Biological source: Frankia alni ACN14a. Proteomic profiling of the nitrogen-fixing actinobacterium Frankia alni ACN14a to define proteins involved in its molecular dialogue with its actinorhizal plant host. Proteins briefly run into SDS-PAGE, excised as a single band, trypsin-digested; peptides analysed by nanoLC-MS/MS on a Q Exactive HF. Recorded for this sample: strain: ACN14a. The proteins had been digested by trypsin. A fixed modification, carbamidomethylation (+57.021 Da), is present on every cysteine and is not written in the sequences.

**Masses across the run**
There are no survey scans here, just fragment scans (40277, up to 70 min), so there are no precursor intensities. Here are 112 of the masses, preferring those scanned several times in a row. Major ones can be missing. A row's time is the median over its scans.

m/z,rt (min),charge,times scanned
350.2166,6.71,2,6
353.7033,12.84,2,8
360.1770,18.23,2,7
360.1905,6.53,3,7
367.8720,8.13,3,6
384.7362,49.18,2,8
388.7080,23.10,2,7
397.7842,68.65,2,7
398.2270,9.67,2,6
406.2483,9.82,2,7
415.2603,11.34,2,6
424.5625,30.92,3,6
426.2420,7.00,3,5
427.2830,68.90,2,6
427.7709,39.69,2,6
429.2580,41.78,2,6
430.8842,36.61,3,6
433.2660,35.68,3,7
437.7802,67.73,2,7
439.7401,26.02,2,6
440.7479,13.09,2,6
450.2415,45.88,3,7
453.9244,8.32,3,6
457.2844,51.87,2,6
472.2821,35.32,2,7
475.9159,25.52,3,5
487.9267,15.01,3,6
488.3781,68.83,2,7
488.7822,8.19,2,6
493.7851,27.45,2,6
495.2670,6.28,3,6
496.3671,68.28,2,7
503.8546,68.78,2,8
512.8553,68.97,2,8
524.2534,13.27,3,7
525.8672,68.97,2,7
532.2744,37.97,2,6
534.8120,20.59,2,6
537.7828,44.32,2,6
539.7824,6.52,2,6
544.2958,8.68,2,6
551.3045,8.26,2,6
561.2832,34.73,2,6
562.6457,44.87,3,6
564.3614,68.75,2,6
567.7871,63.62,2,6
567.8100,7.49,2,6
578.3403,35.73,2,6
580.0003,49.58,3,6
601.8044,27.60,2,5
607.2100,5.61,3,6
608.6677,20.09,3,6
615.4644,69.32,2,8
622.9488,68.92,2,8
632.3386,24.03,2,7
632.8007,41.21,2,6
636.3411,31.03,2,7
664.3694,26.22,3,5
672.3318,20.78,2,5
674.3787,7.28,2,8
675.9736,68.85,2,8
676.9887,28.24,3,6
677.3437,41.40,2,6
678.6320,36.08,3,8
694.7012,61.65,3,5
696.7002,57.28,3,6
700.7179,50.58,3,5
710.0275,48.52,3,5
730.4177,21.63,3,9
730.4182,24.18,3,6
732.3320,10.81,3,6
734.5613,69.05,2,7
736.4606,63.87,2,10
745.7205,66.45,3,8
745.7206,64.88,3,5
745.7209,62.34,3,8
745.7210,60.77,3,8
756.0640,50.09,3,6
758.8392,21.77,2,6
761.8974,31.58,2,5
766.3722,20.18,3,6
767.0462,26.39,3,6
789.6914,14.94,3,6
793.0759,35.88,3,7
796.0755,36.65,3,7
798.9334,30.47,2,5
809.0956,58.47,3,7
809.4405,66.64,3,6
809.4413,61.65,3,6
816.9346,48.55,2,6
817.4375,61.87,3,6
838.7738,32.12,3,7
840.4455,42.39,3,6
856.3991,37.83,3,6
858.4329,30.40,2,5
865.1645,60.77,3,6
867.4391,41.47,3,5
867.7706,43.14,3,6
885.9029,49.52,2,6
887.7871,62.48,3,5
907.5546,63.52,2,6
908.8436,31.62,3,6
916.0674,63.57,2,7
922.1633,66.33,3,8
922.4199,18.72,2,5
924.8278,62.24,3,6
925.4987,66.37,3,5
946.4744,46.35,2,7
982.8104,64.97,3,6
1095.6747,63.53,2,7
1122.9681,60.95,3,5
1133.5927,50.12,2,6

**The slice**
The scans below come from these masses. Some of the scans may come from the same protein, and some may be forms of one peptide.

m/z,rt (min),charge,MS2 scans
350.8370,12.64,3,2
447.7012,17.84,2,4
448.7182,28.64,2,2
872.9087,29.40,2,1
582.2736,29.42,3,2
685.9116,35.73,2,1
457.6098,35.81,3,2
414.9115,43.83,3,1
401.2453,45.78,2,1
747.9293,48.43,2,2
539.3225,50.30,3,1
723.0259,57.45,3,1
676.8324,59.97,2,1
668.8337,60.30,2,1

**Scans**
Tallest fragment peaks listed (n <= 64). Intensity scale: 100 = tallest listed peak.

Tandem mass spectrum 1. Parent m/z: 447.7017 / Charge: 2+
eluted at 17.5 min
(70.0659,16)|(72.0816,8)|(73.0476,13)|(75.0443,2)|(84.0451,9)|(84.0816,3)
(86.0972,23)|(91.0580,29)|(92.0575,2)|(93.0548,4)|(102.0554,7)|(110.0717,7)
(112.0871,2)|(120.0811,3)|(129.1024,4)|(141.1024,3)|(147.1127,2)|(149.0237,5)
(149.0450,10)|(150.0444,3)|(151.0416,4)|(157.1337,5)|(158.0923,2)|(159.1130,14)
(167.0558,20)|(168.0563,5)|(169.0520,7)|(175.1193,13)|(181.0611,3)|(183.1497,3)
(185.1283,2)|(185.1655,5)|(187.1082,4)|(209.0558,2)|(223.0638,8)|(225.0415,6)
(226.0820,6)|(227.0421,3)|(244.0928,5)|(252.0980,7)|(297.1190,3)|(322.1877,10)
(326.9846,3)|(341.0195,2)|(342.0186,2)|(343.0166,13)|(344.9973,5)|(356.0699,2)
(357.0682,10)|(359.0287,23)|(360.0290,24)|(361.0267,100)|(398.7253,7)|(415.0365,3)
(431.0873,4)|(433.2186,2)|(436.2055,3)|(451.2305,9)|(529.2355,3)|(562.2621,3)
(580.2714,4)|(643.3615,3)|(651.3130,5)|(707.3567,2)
Best hit: ENAEEFR (0.90)
Protein: Uncharacterized protein (FRAAL2211, Q0RNM6)
Peak annotations: 84.0451: imm E-H2O; 102.0554: a1+; 112.0871: imm R-NH3; 120.0811: imm F; 158.0923: y1-NH3+; 175.1193: y1+; 226.0820: b2-H2O+; 244.0928: b2+; 297.1190: b3-H2O+; 322.1877: y2+; 433.2186: y3-H2O+; 451.2305: y3+; 562.2621: y4-H2O+; 580.2714: y4+; 651.3130: y5+

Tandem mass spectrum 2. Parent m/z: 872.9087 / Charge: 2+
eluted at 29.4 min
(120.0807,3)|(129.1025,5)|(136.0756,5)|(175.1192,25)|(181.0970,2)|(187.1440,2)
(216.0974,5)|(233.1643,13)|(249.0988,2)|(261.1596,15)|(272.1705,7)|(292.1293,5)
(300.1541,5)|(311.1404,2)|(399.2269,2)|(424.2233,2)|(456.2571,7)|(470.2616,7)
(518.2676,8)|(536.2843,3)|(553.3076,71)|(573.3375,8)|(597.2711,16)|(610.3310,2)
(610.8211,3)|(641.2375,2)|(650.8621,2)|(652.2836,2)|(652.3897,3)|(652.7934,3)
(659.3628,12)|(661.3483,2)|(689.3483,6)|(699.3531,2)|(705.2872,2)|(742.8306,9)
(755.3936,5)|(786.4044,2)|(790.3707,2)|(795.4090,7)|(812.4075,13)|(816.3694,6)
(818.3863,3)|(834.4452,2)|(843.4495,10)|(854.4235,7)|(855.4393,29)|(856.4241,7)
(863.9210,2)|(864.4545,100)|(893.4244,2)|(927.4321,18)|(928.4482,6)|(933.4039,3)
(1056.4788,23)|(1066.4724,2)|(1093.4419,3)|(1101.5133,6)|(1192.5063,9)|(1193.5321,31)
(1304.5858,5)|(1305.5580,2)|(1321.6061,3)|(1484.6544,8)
Best hit: IFYQHEDCVPPSPR (0.99)
Protein: Uncharacterized protein (FRAAL2211, Q0RNM6)
Peak annotations: 120.0807: imm F; 136.0756: imm Y; 175.1192: y1+; 233.1643: a2+; 261.1596: b2+; 272.1705: y2+; 292.1293: internal YQ; 311.1404: internal FY; 424.2233: b3+; 456.2571: y4+; 536.2843: y5-NH3+; 553.3076: y5+; 597.2711: y10++; 652.7934: y11-NH3++; 661.3483: a5+; 689.3483: b5+; 742.8306: y12++; 812.4075: y7+; 816.3694: y13++; 818.3863: b6+; 927.4321: y8+; 933.4039: b7+; 1056.4788: y9+; 1093.4419: b8+; 1192.5063: b9+; 1193.5321: y10+; 1304.5858: y11-NH3+; 1321.6061: y11+; 1484.6544: y12+

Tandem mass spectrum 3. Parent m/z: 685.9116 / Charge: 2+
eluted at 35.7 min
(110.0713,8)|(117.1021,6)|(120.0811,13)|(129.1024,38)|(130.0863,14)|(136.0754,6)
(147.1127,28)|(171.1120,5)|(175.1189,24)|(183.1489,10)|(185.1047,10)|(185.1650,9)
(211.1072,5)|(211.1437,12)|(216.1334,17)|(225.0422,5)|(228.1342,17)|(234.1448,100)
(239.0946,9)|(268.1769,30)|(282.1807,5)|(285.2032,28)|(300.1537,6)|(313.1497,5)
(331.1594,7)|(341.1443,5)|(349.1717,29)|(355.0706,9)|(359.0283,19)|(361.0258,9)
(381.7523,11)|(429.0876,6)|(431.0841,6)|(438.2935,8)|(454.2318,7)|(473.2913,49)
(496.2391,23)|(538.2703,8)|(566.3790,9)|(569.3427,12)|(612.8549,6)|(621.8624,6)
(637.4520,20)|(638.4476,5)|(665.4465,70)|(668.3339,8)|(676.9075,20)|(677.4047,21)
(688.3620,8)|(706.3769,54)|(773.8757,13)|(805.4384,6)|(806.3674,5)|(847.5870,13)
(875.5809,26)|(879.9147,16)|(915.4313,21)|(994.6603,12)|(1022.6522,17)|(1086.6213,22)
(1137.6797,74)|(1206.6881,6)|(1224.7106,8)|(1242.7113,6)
Best hit: KRPALVPLFDSK (0.99)
Protein: Uncharacterized protein (FRAAL2211, Q0RNM6)
Peak annotations: 120.0811: imm F; 129.1024: y1-H2O+; 130.0863: y1-NH3+; 147.1127: y1+; 183.1489: internal PL-CO; 211.1437: internal PL; 216.1334: y2-H2O+; 234.1448: y2+; 268.1769: b2-NH3+; 282.1807: internal PAL; 285.2032: b2+; 331.1594: y3-H2O+; 349.1717: y3+; 381.7523: b7++; 438.2935: b8++; 496.2391: y4+; 566.3790: b5+; 569.3427: b10++; 612.8549: b11++; 621.8624: y11++; 637.4520: a6+; 665.4465: b6+; 676.9075: prec-H2O++; 677.4047: prec-NH3++; 688.3620: y6-H2O+; 706.3769: y6+; 805.4384: y7+; 847.5870: a8+; 875.5809: b8+; 994.6603: a9+; 1022.6522: b9+; 1086.6213: y10+; 1137.6797: b10+; 1206.6881: b11-H2O+; 1224.7106: b11+; 1242.7113: y11+

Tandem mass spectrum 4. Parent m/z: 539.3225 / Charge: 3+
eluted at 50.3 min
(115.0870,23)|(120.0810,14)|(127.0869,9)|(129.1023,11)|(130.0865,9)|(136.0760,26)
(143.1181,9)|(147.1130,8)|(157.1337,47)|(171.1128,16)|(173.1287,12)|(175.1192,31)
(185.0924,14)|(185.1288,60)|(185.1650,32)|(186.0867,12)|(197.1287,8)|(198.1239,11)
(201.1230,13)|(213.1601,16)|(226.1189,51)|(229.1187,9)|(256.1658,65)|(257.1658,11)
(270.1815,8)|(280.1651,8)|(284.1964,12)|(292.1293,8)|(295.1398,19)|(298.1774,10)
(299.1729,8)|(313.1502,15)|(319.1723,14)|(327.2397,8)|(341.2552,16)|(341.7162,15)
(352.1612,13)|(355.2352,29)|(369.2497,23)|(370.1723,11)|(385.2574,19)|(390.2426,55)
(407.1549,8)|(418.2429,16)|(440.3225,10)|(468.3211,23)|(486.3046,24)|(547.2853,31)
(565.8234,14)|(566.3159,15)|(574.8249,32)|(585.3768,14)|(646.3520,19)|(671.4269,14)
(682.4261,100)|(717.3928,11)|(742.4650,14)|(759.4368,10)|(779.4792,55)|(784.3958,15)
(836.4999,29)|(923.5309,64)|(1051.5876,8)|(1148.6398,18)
Best hit: LAALVPQSGPPVTPLR (0.99)
Protein: Uncharacterized protein (FRAAL2211, Q0RNM6)
Peak annotations: 157.1337: a2+; 173.1287: internal VT-CO; 175.1192: y1+; 185.1288: b2+; 185.1650: internal LV-CO; 197.1287: internal VP; 198.1239: internal PQ-CO; 201.1230: internal VT; 213.1601: internal LV; 226.1189: internal PQ; 256.1658: b3+; 280.1651: internal PVT-H2O; 284.1964: internal ALV; 295.1398: internal PQS-H2O; 298.1774: internal PVT; 313.1502: internal PQS; 341.2552: a4+; 341.7162: y6++; 355.2352: internal AALV; 369.2497: b4+; 370.1723: internal PQSG; 385.2574: y3+; 390.2426: y7++; 440.3225: a5+; 468.3211: b5+; 486.3046: y4+; 565.8234: y11-H2O++; 566.3159: y11-NH3++; 574.8249: y11++; 585.3768: y5+; 682.4261: y6+; 779.4792: y7+; 836.4999: y8+; 923.5309: y9+; 1051.5876: y10+; 1148.6398: y11+

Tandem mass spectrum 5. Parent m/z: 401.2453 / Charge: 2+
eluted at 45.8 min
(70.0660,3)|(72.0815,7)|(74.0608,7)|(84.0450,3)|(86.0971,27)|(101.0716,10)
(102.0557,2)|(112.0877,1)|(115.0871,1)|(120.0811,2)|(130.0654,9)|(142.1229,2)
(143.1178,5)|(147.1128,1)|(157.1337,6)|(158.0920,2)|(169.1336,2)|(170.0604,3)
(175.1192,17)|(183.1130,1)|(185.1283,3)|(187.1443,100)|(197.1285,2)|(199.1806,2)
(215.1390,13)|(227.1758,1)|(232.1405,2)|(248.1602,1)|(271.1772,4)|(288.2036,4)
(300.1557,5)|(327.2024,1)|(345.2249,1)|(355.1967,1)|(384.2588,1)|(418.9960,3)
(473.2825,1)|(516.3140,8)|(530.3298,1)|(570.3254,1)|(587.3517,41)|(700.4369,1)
Best hit: TLADLIR (0.95)
Protein: FAD dependent oxidoreductase domain-containing protein (FRAAL6023, Q0RD27)
Peak annotations: 74.0608: a1+; 86.0971: imm L/I; 112.0877: imm R-NH3; 157.1337: internal LA-CO; 158.0920: y1-NH3+; 175.1192: y1+; 185.1283: internal LA; 187.1443: a2+; 197.1285: b2-H2O+; 199.1806: internal LI-CO; 215.1390: b2+; 227.1758: internal LI; 271.1772: y2-NH3+; 288.2036: y2+; 300.1557: internal LAD; 384.2588: y3-NH3+; 516.3140: y4+; 570.3254: y5-NH3+; 587.3517: y5+; 700.4369: y6+

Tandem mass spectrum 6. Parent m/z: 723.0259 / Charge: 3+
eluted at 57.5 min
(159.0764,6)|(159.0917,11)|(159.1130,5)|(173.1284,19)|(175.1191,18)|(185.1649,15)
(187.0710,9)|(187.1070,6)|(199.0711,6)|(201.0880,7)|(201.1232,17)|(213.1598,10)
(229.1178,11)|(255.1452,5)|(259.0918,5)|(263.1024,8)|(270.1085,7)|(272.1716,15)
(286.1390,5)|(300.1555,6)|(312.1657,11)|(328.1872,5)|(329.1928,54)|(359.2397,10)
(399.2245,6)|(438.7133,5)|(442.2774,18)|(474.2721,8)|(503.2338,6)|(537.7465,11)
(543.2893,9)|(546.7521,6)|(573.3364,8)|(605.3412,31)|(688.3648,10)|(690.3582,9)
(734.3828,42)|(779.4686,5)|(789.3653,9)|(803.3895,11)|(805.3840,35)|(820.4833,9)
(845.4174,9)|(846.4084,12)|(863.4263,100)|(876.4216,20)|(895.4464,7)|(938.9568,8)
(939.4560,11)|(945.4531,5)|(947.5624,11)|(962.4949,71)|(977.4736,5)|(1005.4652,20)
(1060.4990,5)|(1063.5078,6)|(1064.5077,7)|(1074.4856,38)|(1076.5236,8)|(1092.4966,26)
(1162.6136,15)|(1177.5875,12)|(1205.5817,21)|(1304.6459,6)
Best hit: GTREVFDAESLVEEYLGPR (0.99)
Protein: Uncharacterized protein (FRAAL2211, Q0RNM6)
Peak annotations: 159.0764: b2+; 173.1284: internal SL-CO; 175.1191: y1+; 185.1649: internal LV-CO; 187.0710: internal DA; 201.0880: internal AE; 201.1232: internal SL; 213.1598: internal LV; 229.1178: internal EV; 255.1452: y2-NH3+; 259.0918: internal EE; 263.1024: internal FD; 272.1716: y2+; 312.1657: y3-NH3+; 329.1928: y3+; 438.7133: b8++; 442.2774: y4+; 503.2338: b9++; 537.7465: b10-H2O++; 543.2893: b5+; 546.7521: b10++; 605.3412: y5+; 690.3582: b6+; 734.3828: y6+; 805.3840: b7+; 845.4174: y7-H2O+; 863.4263: y7+; 876.4216: b8+; 939.4560: b17-H2O++; 962.4949: y8+; 977.4736: a9+; 1005.4652: b9+; 1064.5077: a10+; 1074.4856: b10-H2O+; 1092.4966: b10+; 1162.6136: y10+; 1177.5875: a11+; 1205.5817: b11+; 1304.6459: b12+

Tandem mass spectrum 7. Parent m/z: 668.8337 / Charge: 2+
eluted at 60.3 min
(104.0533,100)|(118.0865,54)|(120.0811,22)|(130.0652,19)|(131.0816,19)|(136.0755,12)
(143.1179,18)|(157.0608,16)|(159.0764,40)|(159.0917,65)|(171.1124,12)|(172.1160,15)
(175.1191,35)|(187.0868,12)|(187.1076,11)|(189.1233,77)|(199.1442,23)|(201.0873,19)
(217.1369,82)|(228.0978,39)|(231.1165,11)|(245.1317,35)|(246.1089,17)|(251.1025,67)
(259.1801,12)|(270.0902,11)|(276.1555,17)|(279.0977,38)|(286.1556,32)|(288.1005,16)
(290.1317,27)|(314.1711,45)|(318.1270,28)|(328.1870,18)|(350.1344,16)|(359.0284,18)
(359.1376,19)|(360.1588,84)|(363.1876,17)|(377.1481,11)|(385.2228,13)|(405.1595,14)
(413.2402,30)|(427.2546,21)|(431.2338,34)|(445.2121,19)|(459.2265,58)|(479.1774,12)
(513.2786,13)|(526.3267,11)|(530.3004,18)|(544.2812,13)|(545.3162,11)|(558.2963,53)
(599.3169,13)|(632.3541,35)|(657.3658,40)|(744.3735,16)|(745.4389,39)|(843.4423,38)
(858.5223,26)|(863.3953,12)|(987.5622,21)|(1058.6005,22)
Best hit: MLDVVVWMSSAV (0.99)
Protein: Uncharacterized protein (FRAAL2211, Q0RNM6)
Peak annotations: 104.0533: imm M; 118.0865: y1+; 159.0917: imm W; 171.1124: y2-H2O+; 189.1233: y2+; 217.1369: a2+; 228.0978: internal SSA-H2O; 245.1317: b2+; 246.1089: internal SSA; 276.1555: y3+; 314.1711: internal DVV; 328.1870: internal LDV; 360.1588: b3+; 363.1876: y4+; 377.1481: internal MSSA; 385.2228: internal VVW; 405.1595: internal WMS; 413.2402: internal DVVV; 427.2546: internal LDVV; 431.2338: a4+; 459.2265: b4+; 530.3004: a5+; 558.2963: b5+; 657.3658: b6+; 843.4423: b7+
Probable second peptide in the scan: DYAELLSWLAR, 2+, precursor 668.85. Ions: 175.1191: y1+; 279.0977: b2+; 350.1344: b3+; 479.1774: b4+; 545.3162: y4+; 632.3541: y5+; 745.4389: y6+; 858.5223: y7+; 987.5622: y8+; 1058.6005: y9+

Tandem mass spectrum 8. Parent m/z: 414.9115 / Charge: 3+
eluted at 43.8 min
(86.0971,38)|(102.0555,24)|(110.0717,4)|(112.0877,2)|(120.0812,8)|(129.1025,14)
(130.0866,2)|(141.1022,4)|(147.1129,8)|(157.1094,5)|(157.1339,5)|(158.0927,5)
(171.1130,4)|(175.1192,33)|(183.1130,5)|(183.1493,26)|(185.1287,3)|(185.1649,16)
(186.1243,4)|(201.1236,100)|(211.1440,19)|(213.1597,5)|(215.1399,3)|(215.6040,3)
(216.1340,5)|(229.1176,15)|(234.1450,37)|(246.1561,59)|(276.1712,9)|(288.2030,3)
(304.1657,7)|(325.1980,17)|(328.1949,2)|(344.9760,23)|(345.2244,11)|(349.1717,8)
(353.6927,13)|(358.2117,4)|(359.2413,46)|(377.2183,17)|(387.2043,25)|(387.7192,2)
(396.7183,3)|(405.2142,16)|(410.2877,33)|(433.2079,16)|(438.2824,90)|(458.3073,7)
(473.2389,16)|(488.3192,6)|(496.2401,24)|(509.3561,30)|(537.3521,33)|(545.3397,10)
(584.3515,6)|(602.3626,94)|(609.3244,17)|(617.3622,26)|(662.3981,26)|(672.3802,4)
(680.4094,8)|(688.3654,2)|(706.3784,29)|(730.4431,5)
Compared with scan 3, this peptide measures about 128.10 Da lighter. Recurring here: that scan's y1+, y2+, y3+, y4+ and y6+. Moved by the same mass: that scan's b5+ to 438.2824 (b4+ here), b6+ to 537.3521 (b5+ here).
Best hit: RPALVPLFDSK (0.99)
Protein: Uncharacterized protein (FRAAL2211, Q0RNM6)
Peak annotations: 86.0971: imm L/I; 112.0877: imm R-NH3; 120.0812: imm F; 129.1025: y1-H2O+; 130.0866: y1-NH3+; 147.1129: y1+; 216.1340: y2-H2O+; 234.1450: y2+; 325.1980: b3+; 349.1717: y3+; 353.6927: y6++; 358.2117: internal PLF; 410.2877: a4+; 438.2824: b4+; 473.2389: internal PLFD; 496.2401: y4+; 509.3561: a5+; 537.3521: b5+; 609.3244: y5+; 688.3654: y6-H2O+; 706.3784: y6+
Probable second peptide in the scan: DLGSLGIR, 2+, precursor 415.74. Ions: 175.1192: y1+; 229.1176: b2+; 288.2030: y2+; 345.2244: y3+; 458.3073: y4+; 545.3397: y5+; 602.3626: y6+

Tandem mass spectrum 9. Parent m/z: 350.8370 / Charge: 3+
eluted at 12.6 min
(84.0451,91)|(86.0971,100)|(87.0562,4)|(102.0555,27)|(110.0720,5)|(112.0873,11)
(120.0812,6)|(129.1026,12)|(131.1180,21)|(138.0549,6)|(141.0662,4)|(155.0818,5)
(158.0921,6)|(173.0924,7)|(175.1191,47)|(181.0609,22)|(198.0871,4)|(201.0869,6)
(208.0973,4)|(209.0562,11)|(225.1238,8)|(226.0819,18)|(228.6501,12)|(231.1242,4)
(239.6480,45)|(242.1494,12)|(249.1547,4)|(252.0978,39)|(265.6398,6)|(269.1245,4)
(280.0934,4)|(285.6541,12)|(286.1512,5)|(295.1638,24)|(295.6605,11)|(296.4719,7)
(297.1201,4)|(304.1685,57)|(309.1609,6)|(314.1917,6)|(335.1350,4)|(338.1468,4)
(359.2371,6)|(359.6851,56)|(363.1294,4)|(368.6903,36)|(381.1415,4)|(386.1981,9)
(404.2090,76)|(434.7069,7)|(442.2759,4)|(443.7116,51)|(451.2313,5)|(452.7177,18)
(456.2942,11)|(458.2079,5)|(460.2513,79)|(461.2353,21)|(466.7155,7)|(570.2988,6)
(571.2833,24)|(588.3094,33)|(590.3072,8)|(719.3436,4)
Best hit: ENAEEFRR (0.99)
Protein: Uncharacterized protein (FRAAL2211, Q0RNM6)
Peak annotations: 84.0451: imm E-H2O; 87.0562: imm N; 102.0555: a1+; 112.0873: imm R-NH3; 120.0812: imm F; 158.0921: y1-NH3+; 173.0924: internal AE-CO; 175.1191: y1+; 201.0869: internal AE; 226.0819: b2-H2O+; 239.6480: y3++; 295.1638: y4-H2O++; 297.1201: b3-H2O+; 304.1685: y4++; 314.1917: y2-NH3+; 359.6851: y5-H2O++; 368.6903: y5++; 404.2090: y6++; 452.7177: y7-NH3++; 461.2353: y7++; 590.3072: y4-NH3+; 719.3436: y5-NH3+

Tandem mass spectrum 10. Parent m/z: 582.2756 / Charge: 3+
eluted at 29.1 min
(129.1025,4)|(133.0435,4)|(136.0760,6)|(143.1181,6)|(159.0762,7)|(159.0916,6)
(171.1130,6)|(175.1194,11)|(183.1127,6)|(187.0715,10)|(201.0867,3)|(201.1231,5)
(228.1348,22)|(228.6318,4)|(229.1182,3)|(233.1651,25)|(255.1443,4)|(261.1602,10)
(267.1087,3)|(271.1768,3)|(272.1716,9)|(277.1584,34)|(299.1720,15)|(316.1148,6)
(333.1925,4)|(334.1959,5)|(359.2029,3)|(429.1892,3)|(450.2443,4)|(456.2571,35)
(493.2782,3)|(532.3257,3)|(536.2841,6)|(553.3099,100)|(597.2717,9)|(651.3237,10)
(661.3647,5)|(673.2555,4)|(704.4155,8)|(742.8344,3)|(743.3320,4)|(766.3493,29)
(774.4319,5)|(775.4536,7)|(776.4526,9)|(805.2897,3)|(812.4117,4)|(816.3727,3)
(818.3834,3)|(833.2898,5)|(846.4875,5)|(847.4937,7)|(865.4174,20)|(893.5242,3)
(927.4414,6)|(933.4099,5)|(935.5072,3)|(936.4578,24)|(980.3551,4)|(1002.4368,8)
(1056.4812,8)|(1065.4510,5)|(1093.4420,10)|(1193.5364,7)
Same neutral mass as scan 2, in a different charge state and at about the same time. Shared peaks include scan 2's y5+, y7+, y8+, y9+, y10+, y10++, y12++ and y13++.
Best hit: IFYQHEDCVPPSPR (0.99)
Protein: Uncharacterized protein (FRAAL2211, Q0RNM6)
Peak annotations: 133.0435: imm C(cam); 136.0760: imm Y; 175.1194: y1+; 228.6318: y4++; 233.1651: a2+; 255.1443: y2-NH3+; 261.1602: b2+; 267.1087: internal HE; 272.1716: y2+; 277.1584: y5++; 359.2029: y3+; 429.1892: internal YQH; 456.2571: y4+; 536.2841: y5-NH3+; 553.3099: y5+; 597.2717: y10++; 742.8344: y12++; 743.3320: y12++ isotope; 812.4117: y7+; 816.3727: y13++; 818.3834: b6+; 927.4414: y8+; 933.4099: b7+; 1056.4812: y9+; 1065.4510: a8+; 1093.4420: b8+; 1193.5364: y10+
Probable second peptide in the scan: GAVAVDNSGAFR, 2+, precursor 582.30. Ions: 228.1348: b3+; 299.1720: b4+; 450.2443: y4+; 651.3237: y6+; 766.3493: y7+; 865.4174: y8+; 936.4578: y9+

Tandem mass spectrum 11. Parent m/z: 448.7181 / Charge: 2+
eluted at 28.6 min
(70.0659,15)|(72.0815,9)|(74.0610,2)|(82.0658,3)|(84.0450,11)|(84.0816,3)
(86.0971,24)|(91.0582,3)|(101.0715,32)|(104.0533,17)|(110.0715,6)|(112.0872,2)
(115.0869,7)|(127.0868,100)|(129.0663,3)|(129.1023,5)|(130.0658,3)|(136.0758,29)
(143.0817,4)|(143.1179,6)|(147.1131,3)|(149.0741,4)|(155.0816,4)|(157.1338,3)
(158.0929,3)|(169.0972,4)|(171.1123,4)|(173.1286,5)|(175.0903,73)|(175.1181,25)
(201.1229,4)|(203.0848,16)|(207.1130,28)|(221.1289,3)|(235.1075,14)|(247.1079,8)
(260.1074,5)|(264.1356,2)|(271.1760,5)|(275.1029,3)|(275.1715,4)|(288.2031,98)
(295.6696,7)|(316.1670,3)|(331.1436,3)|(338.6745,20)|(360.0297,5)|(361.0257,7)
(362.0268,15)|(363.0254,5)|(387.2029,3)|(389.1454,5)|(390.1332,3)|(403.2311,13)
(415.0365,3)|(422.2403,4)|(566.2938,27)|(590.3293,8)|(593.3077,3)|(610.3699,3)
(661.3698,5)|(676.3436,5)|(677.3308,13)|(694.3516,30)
Best hit: AMQYDLR (0.99)
Protein: Uncharacterized protein (FRAAL2211, Q0RNM6)
Peak annotations: 84.0450: imm Q-NH3; 86.0971: imm L/I; 101.0715: imm Q; 104.0533: imm M; 112.0872: imm R-NH3; 136.0758: imm Y; 158.0929: y1-NH3+; 175.0903: a2+; 175.1181: y1+; 203.0848: b2+; 260.1074: internal MQ; 271.1760: y2-NH3+; 288.2031: y2+; 331.1436: b3+; 338.6745: y5-H2O++; 403.2311: y3+; 566.2938: y4+; 676.3436: y5-H2O+; 677.3308: y5-NH3+; 694.3516: y5+
Probable second peptide in the scan: AYAPAFAGK, 2+, precursor 448.24. Ions: 147.1131: y1+; 235.1075: b2+; 275.1715: y3+; 422.2403: y4+; 590.3293: y6+; 661.3698: y7+

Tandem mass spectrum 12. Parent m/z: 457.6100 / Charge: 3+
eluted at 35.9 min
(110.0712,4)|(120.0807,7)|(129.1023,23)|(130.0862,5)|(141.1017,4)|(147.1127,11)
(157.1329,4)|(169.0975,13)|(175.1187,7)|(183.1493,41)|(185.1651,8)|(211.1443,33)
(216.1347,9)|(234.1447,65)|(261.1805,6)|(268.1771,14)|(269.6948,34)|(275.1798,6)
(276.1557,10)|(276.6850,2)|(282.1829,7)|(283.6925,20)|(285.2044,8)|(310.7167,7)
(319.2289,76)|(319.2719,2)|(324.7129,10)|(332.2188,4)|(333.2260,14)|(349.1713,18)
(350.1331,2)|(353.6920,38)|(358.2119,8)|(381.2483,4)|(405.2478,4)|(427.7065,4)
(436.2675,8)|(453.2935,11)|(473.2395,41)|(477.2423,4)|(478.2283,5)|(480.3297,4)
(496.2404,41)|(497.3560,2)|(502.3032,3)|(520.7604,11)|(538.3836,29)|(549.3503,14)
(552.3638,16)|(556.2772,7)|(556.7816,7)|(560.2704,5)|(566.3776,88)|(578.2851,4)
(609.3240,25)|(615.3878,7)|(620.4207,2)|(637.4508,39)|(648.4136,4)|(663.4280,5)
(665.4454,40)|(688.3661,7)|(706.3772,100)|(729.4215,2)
Same neutral mass as scan 3, at another charge and at about the same time. The peaks in common include that scan's b2+, b5+, b6+, y1+, y2+, y3+, y4+ and y6+.
Best hit: KRPALVPLFDSK (0.99)
Protein: Uncharacterized protein (FRAAL2211, Q0RNM6)
Peak annotations: 120.0807: imm F; 129.1023: y1-H2O+; 130.0862: y1-NH3+; 141.1017: internal PA-CO; 147.1127: y1+; 169.0975: internal PA; 183.1493: internal PL-CO; 211.1443: internal PL; 216.1347: y2-H2O+; 234.1447: y2+; 268.1771: b2-NH3+; 275.1798: b5-NH3++; 282.1829: internal PAL; 283.6925: b5++; 285.2044: b2+; 324.7129: b6-NH3++; 333.2260: b6++; 349.1713: y3+; 350.1331: internal FDS; 353.6920: y6++; 358.2119: internal PLF; 381.2483: internal PALV; 436.2675: b4-NH3+; 453.2935: b4+; 473.2395: internal PLFD; 478.2283: y4-H2O+; 496.2404: y4+; 538.3836: a5+; 549.3503: b5-NH3+; 560.2704: internal PLFDS; 566.3776: b5+; 609.3240: y5+; 637.4508: a6+; 648.4136: b6-NH3+; 665.4454: b6+; 688.3661: y6-H2O+; 706.3772: y6+

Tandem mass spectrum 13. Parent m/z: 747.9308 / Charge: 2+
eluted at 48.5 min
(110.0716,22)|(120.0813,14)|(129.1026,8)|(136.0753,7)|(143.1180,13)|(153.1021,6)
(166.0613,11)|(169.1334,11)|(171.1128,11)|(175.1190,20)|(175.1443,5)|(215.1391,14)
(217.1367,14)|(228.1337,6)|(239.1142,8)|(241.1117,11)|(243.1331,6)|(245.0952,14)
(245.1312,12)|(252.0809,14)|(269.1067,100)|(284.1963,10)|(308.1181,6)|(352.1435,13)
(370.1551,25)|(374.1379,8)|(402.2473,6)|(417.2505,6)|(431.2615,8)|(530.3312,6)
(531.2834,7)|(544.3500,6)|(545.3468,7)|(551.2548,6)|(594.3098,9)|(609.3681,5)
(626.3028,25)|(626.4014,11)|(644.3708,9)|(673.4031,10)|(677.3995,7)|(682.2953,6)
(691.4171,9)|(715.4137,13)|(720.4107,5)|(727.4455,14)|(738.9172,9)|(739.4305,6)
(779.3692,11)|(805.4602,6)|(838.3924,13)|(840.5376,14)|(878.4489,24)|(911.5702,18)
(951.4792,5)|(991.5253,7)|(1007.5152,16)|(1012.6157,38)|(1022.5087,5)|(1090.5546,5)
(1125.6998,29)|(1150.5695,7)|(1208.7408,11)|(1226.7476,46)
Best hit: MHTLTALTPLLQR (0.90)
Protein: Uncharacterized protein (FRAAL2211, Q0RNM6)
Peak annotations: 110.0716: imm H; 175.1190: y1+; 215.1391: internal TL; 239.1142: internal HT; 241.1117: a2+; 269.1067: b2+; 352.1435: b3-H2O+; 370.1551: b3+; 609.3681: y5-NH3+; 626.4014: y5+; 673.4031: y12-H2O++; 727.4455: y6+; 738.9172: prec-H2O++; 840.5376: y7+; 911.5702: y8+; 1012.6157: y9+; 1125.6998: y10+; 1208.7408: y11-H2O+; 1226.7476: y11+

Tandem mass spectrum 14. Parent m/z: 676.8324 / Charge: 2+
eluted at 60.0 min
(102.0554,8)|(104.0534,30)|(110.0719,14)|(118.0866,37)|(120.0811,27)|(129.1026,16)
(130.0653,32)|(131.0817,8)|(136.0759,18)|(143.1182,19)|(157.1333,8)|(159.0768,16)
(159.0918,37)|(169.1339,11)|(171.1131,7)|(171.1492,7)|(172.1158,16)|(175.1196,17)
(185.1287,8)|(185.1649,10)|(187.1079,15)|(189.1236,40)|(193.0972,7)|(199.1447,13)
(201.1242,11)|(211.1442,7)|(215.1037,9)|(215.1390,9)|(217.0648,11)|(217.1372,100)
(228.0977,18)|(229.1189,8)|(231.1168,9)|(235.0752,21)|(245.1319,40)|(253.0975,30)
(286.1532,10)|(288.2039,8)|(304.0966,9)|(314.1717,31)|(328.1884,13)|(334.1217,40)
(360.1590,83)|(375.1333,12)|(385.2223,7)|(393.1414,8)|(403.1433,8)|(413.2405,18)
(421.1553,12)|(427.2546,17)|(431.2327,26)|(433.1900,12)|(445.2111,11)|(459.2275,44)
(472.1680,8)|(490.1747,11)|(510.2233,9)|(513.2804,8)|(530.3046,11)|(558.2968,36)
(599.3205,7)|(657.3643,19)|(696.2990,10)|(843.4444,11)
Against scan 7, the neutral mass is about 16.00 Da heavier. The peaks in common include that scan's b2+, b3+, b4+, b5+, b6+, b7+, y1+ and y2+.
Best hit: MLDVVVWM(ox)SSAV (0.99)
Protein: Uncharacterized protein (FRAAL2211, Q0RNM6)
Peak annotations: 104.0534: imm M; 118.0866: y1+; 131.0817: internal SA-CO; 159.0768: internal SA; 159.0918: imm W; 171.1131: y2-H2O+; 171.1492: internal VV-CO; 187.1079: internal DV-CO; 189.1236: y2+; 199.1447: internal VV; 201.1242: internal LD-CO; 215.1037: internal DV; 217.0648: internal M(ox)S-H2O; 217.1372: a2+; 229.1189: internal LD; 235.0752: internal M(ox)S; 245.1319: b2+; 286.1532: internal VW; 314.1717: internal DVV; 328.1884: internal LDV; 334.1217: internal WM(ox); 360.1590: b3+; 385.2223: internal VVW; 393.1414: internal M(ox)SSA; 403.1433: internal WM(ox)S-H2O; 413.2405: internal DVVV; 421.1553: internal WM(ox)S; 427.2546: internal LDVV; 431.2327: a4+; 433.1900: internal VWM(ox); 459.2275: b4+; 510.2233: y5+; 530.3046: a5+; 558.2968: b5+; 657.3643: b6+; 696.2990: y6+; 843.4444: b7+

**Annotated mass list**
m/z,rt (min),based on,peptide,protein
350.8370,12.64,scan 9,ENAEEFRR,Uncharacterized protein (Q0RNM6)
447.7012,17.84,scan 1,ENAEEFR,Uncharacterized protein (Q0RNM6)
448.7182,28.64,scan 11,AMQYDLR,Uncharacterized protein (Q0RNM6)
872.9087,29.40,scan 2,IFYQHEDCVPPSPR,Uncharacterized protein (Q0RNM6)
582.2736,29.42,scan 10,IFYQHEDCVPPSPR,Uncharacterized protein (Q0RNM6)
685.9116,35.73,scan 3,KRPALVPLFDSK,Uncharacterized protein (Q0RNM6)
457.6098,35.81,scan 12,KRPALVPLFDSK,Uncharacterized protein (Q0RNM6)
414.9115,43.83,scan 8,RPALVPLFDSK,Uncharacterized protein (Q0RNM6)
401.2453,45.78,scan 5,TLADLIR,FAD dependent oxidoreductase domain-containing protein (Q0RD27)
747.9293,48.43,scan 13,MHTLTALTPLLQR,Uncharacterized protein (Q0RNM6)
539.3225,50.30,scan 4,LAALVPQSGPPVTPLR,Uncharacterized protein (Q0RNM6)
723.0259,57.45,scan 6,GTREVFDAESLVEEYLGPR,Uncharacterized protein (Q0RNM6)
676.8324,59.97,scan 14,MLDVVVWM(ox)SSAV,Uncharacterized protein (Q0RNM6)
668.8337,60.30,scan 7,MLDVVVWMSSAV,Uncharacterized protein (Q0RNM6)

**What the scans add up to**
- Scans 1, 2, 3, 4, 6, 7, 8, 9, 10, 11, 12, 13 and 14: 10 peptides of Uncharacterized protein (FRAAL2211, Q0RNM6). These scans cover residues 6-24, 67-79, 130-141, 144-157 and 172-214 of its 214 residues.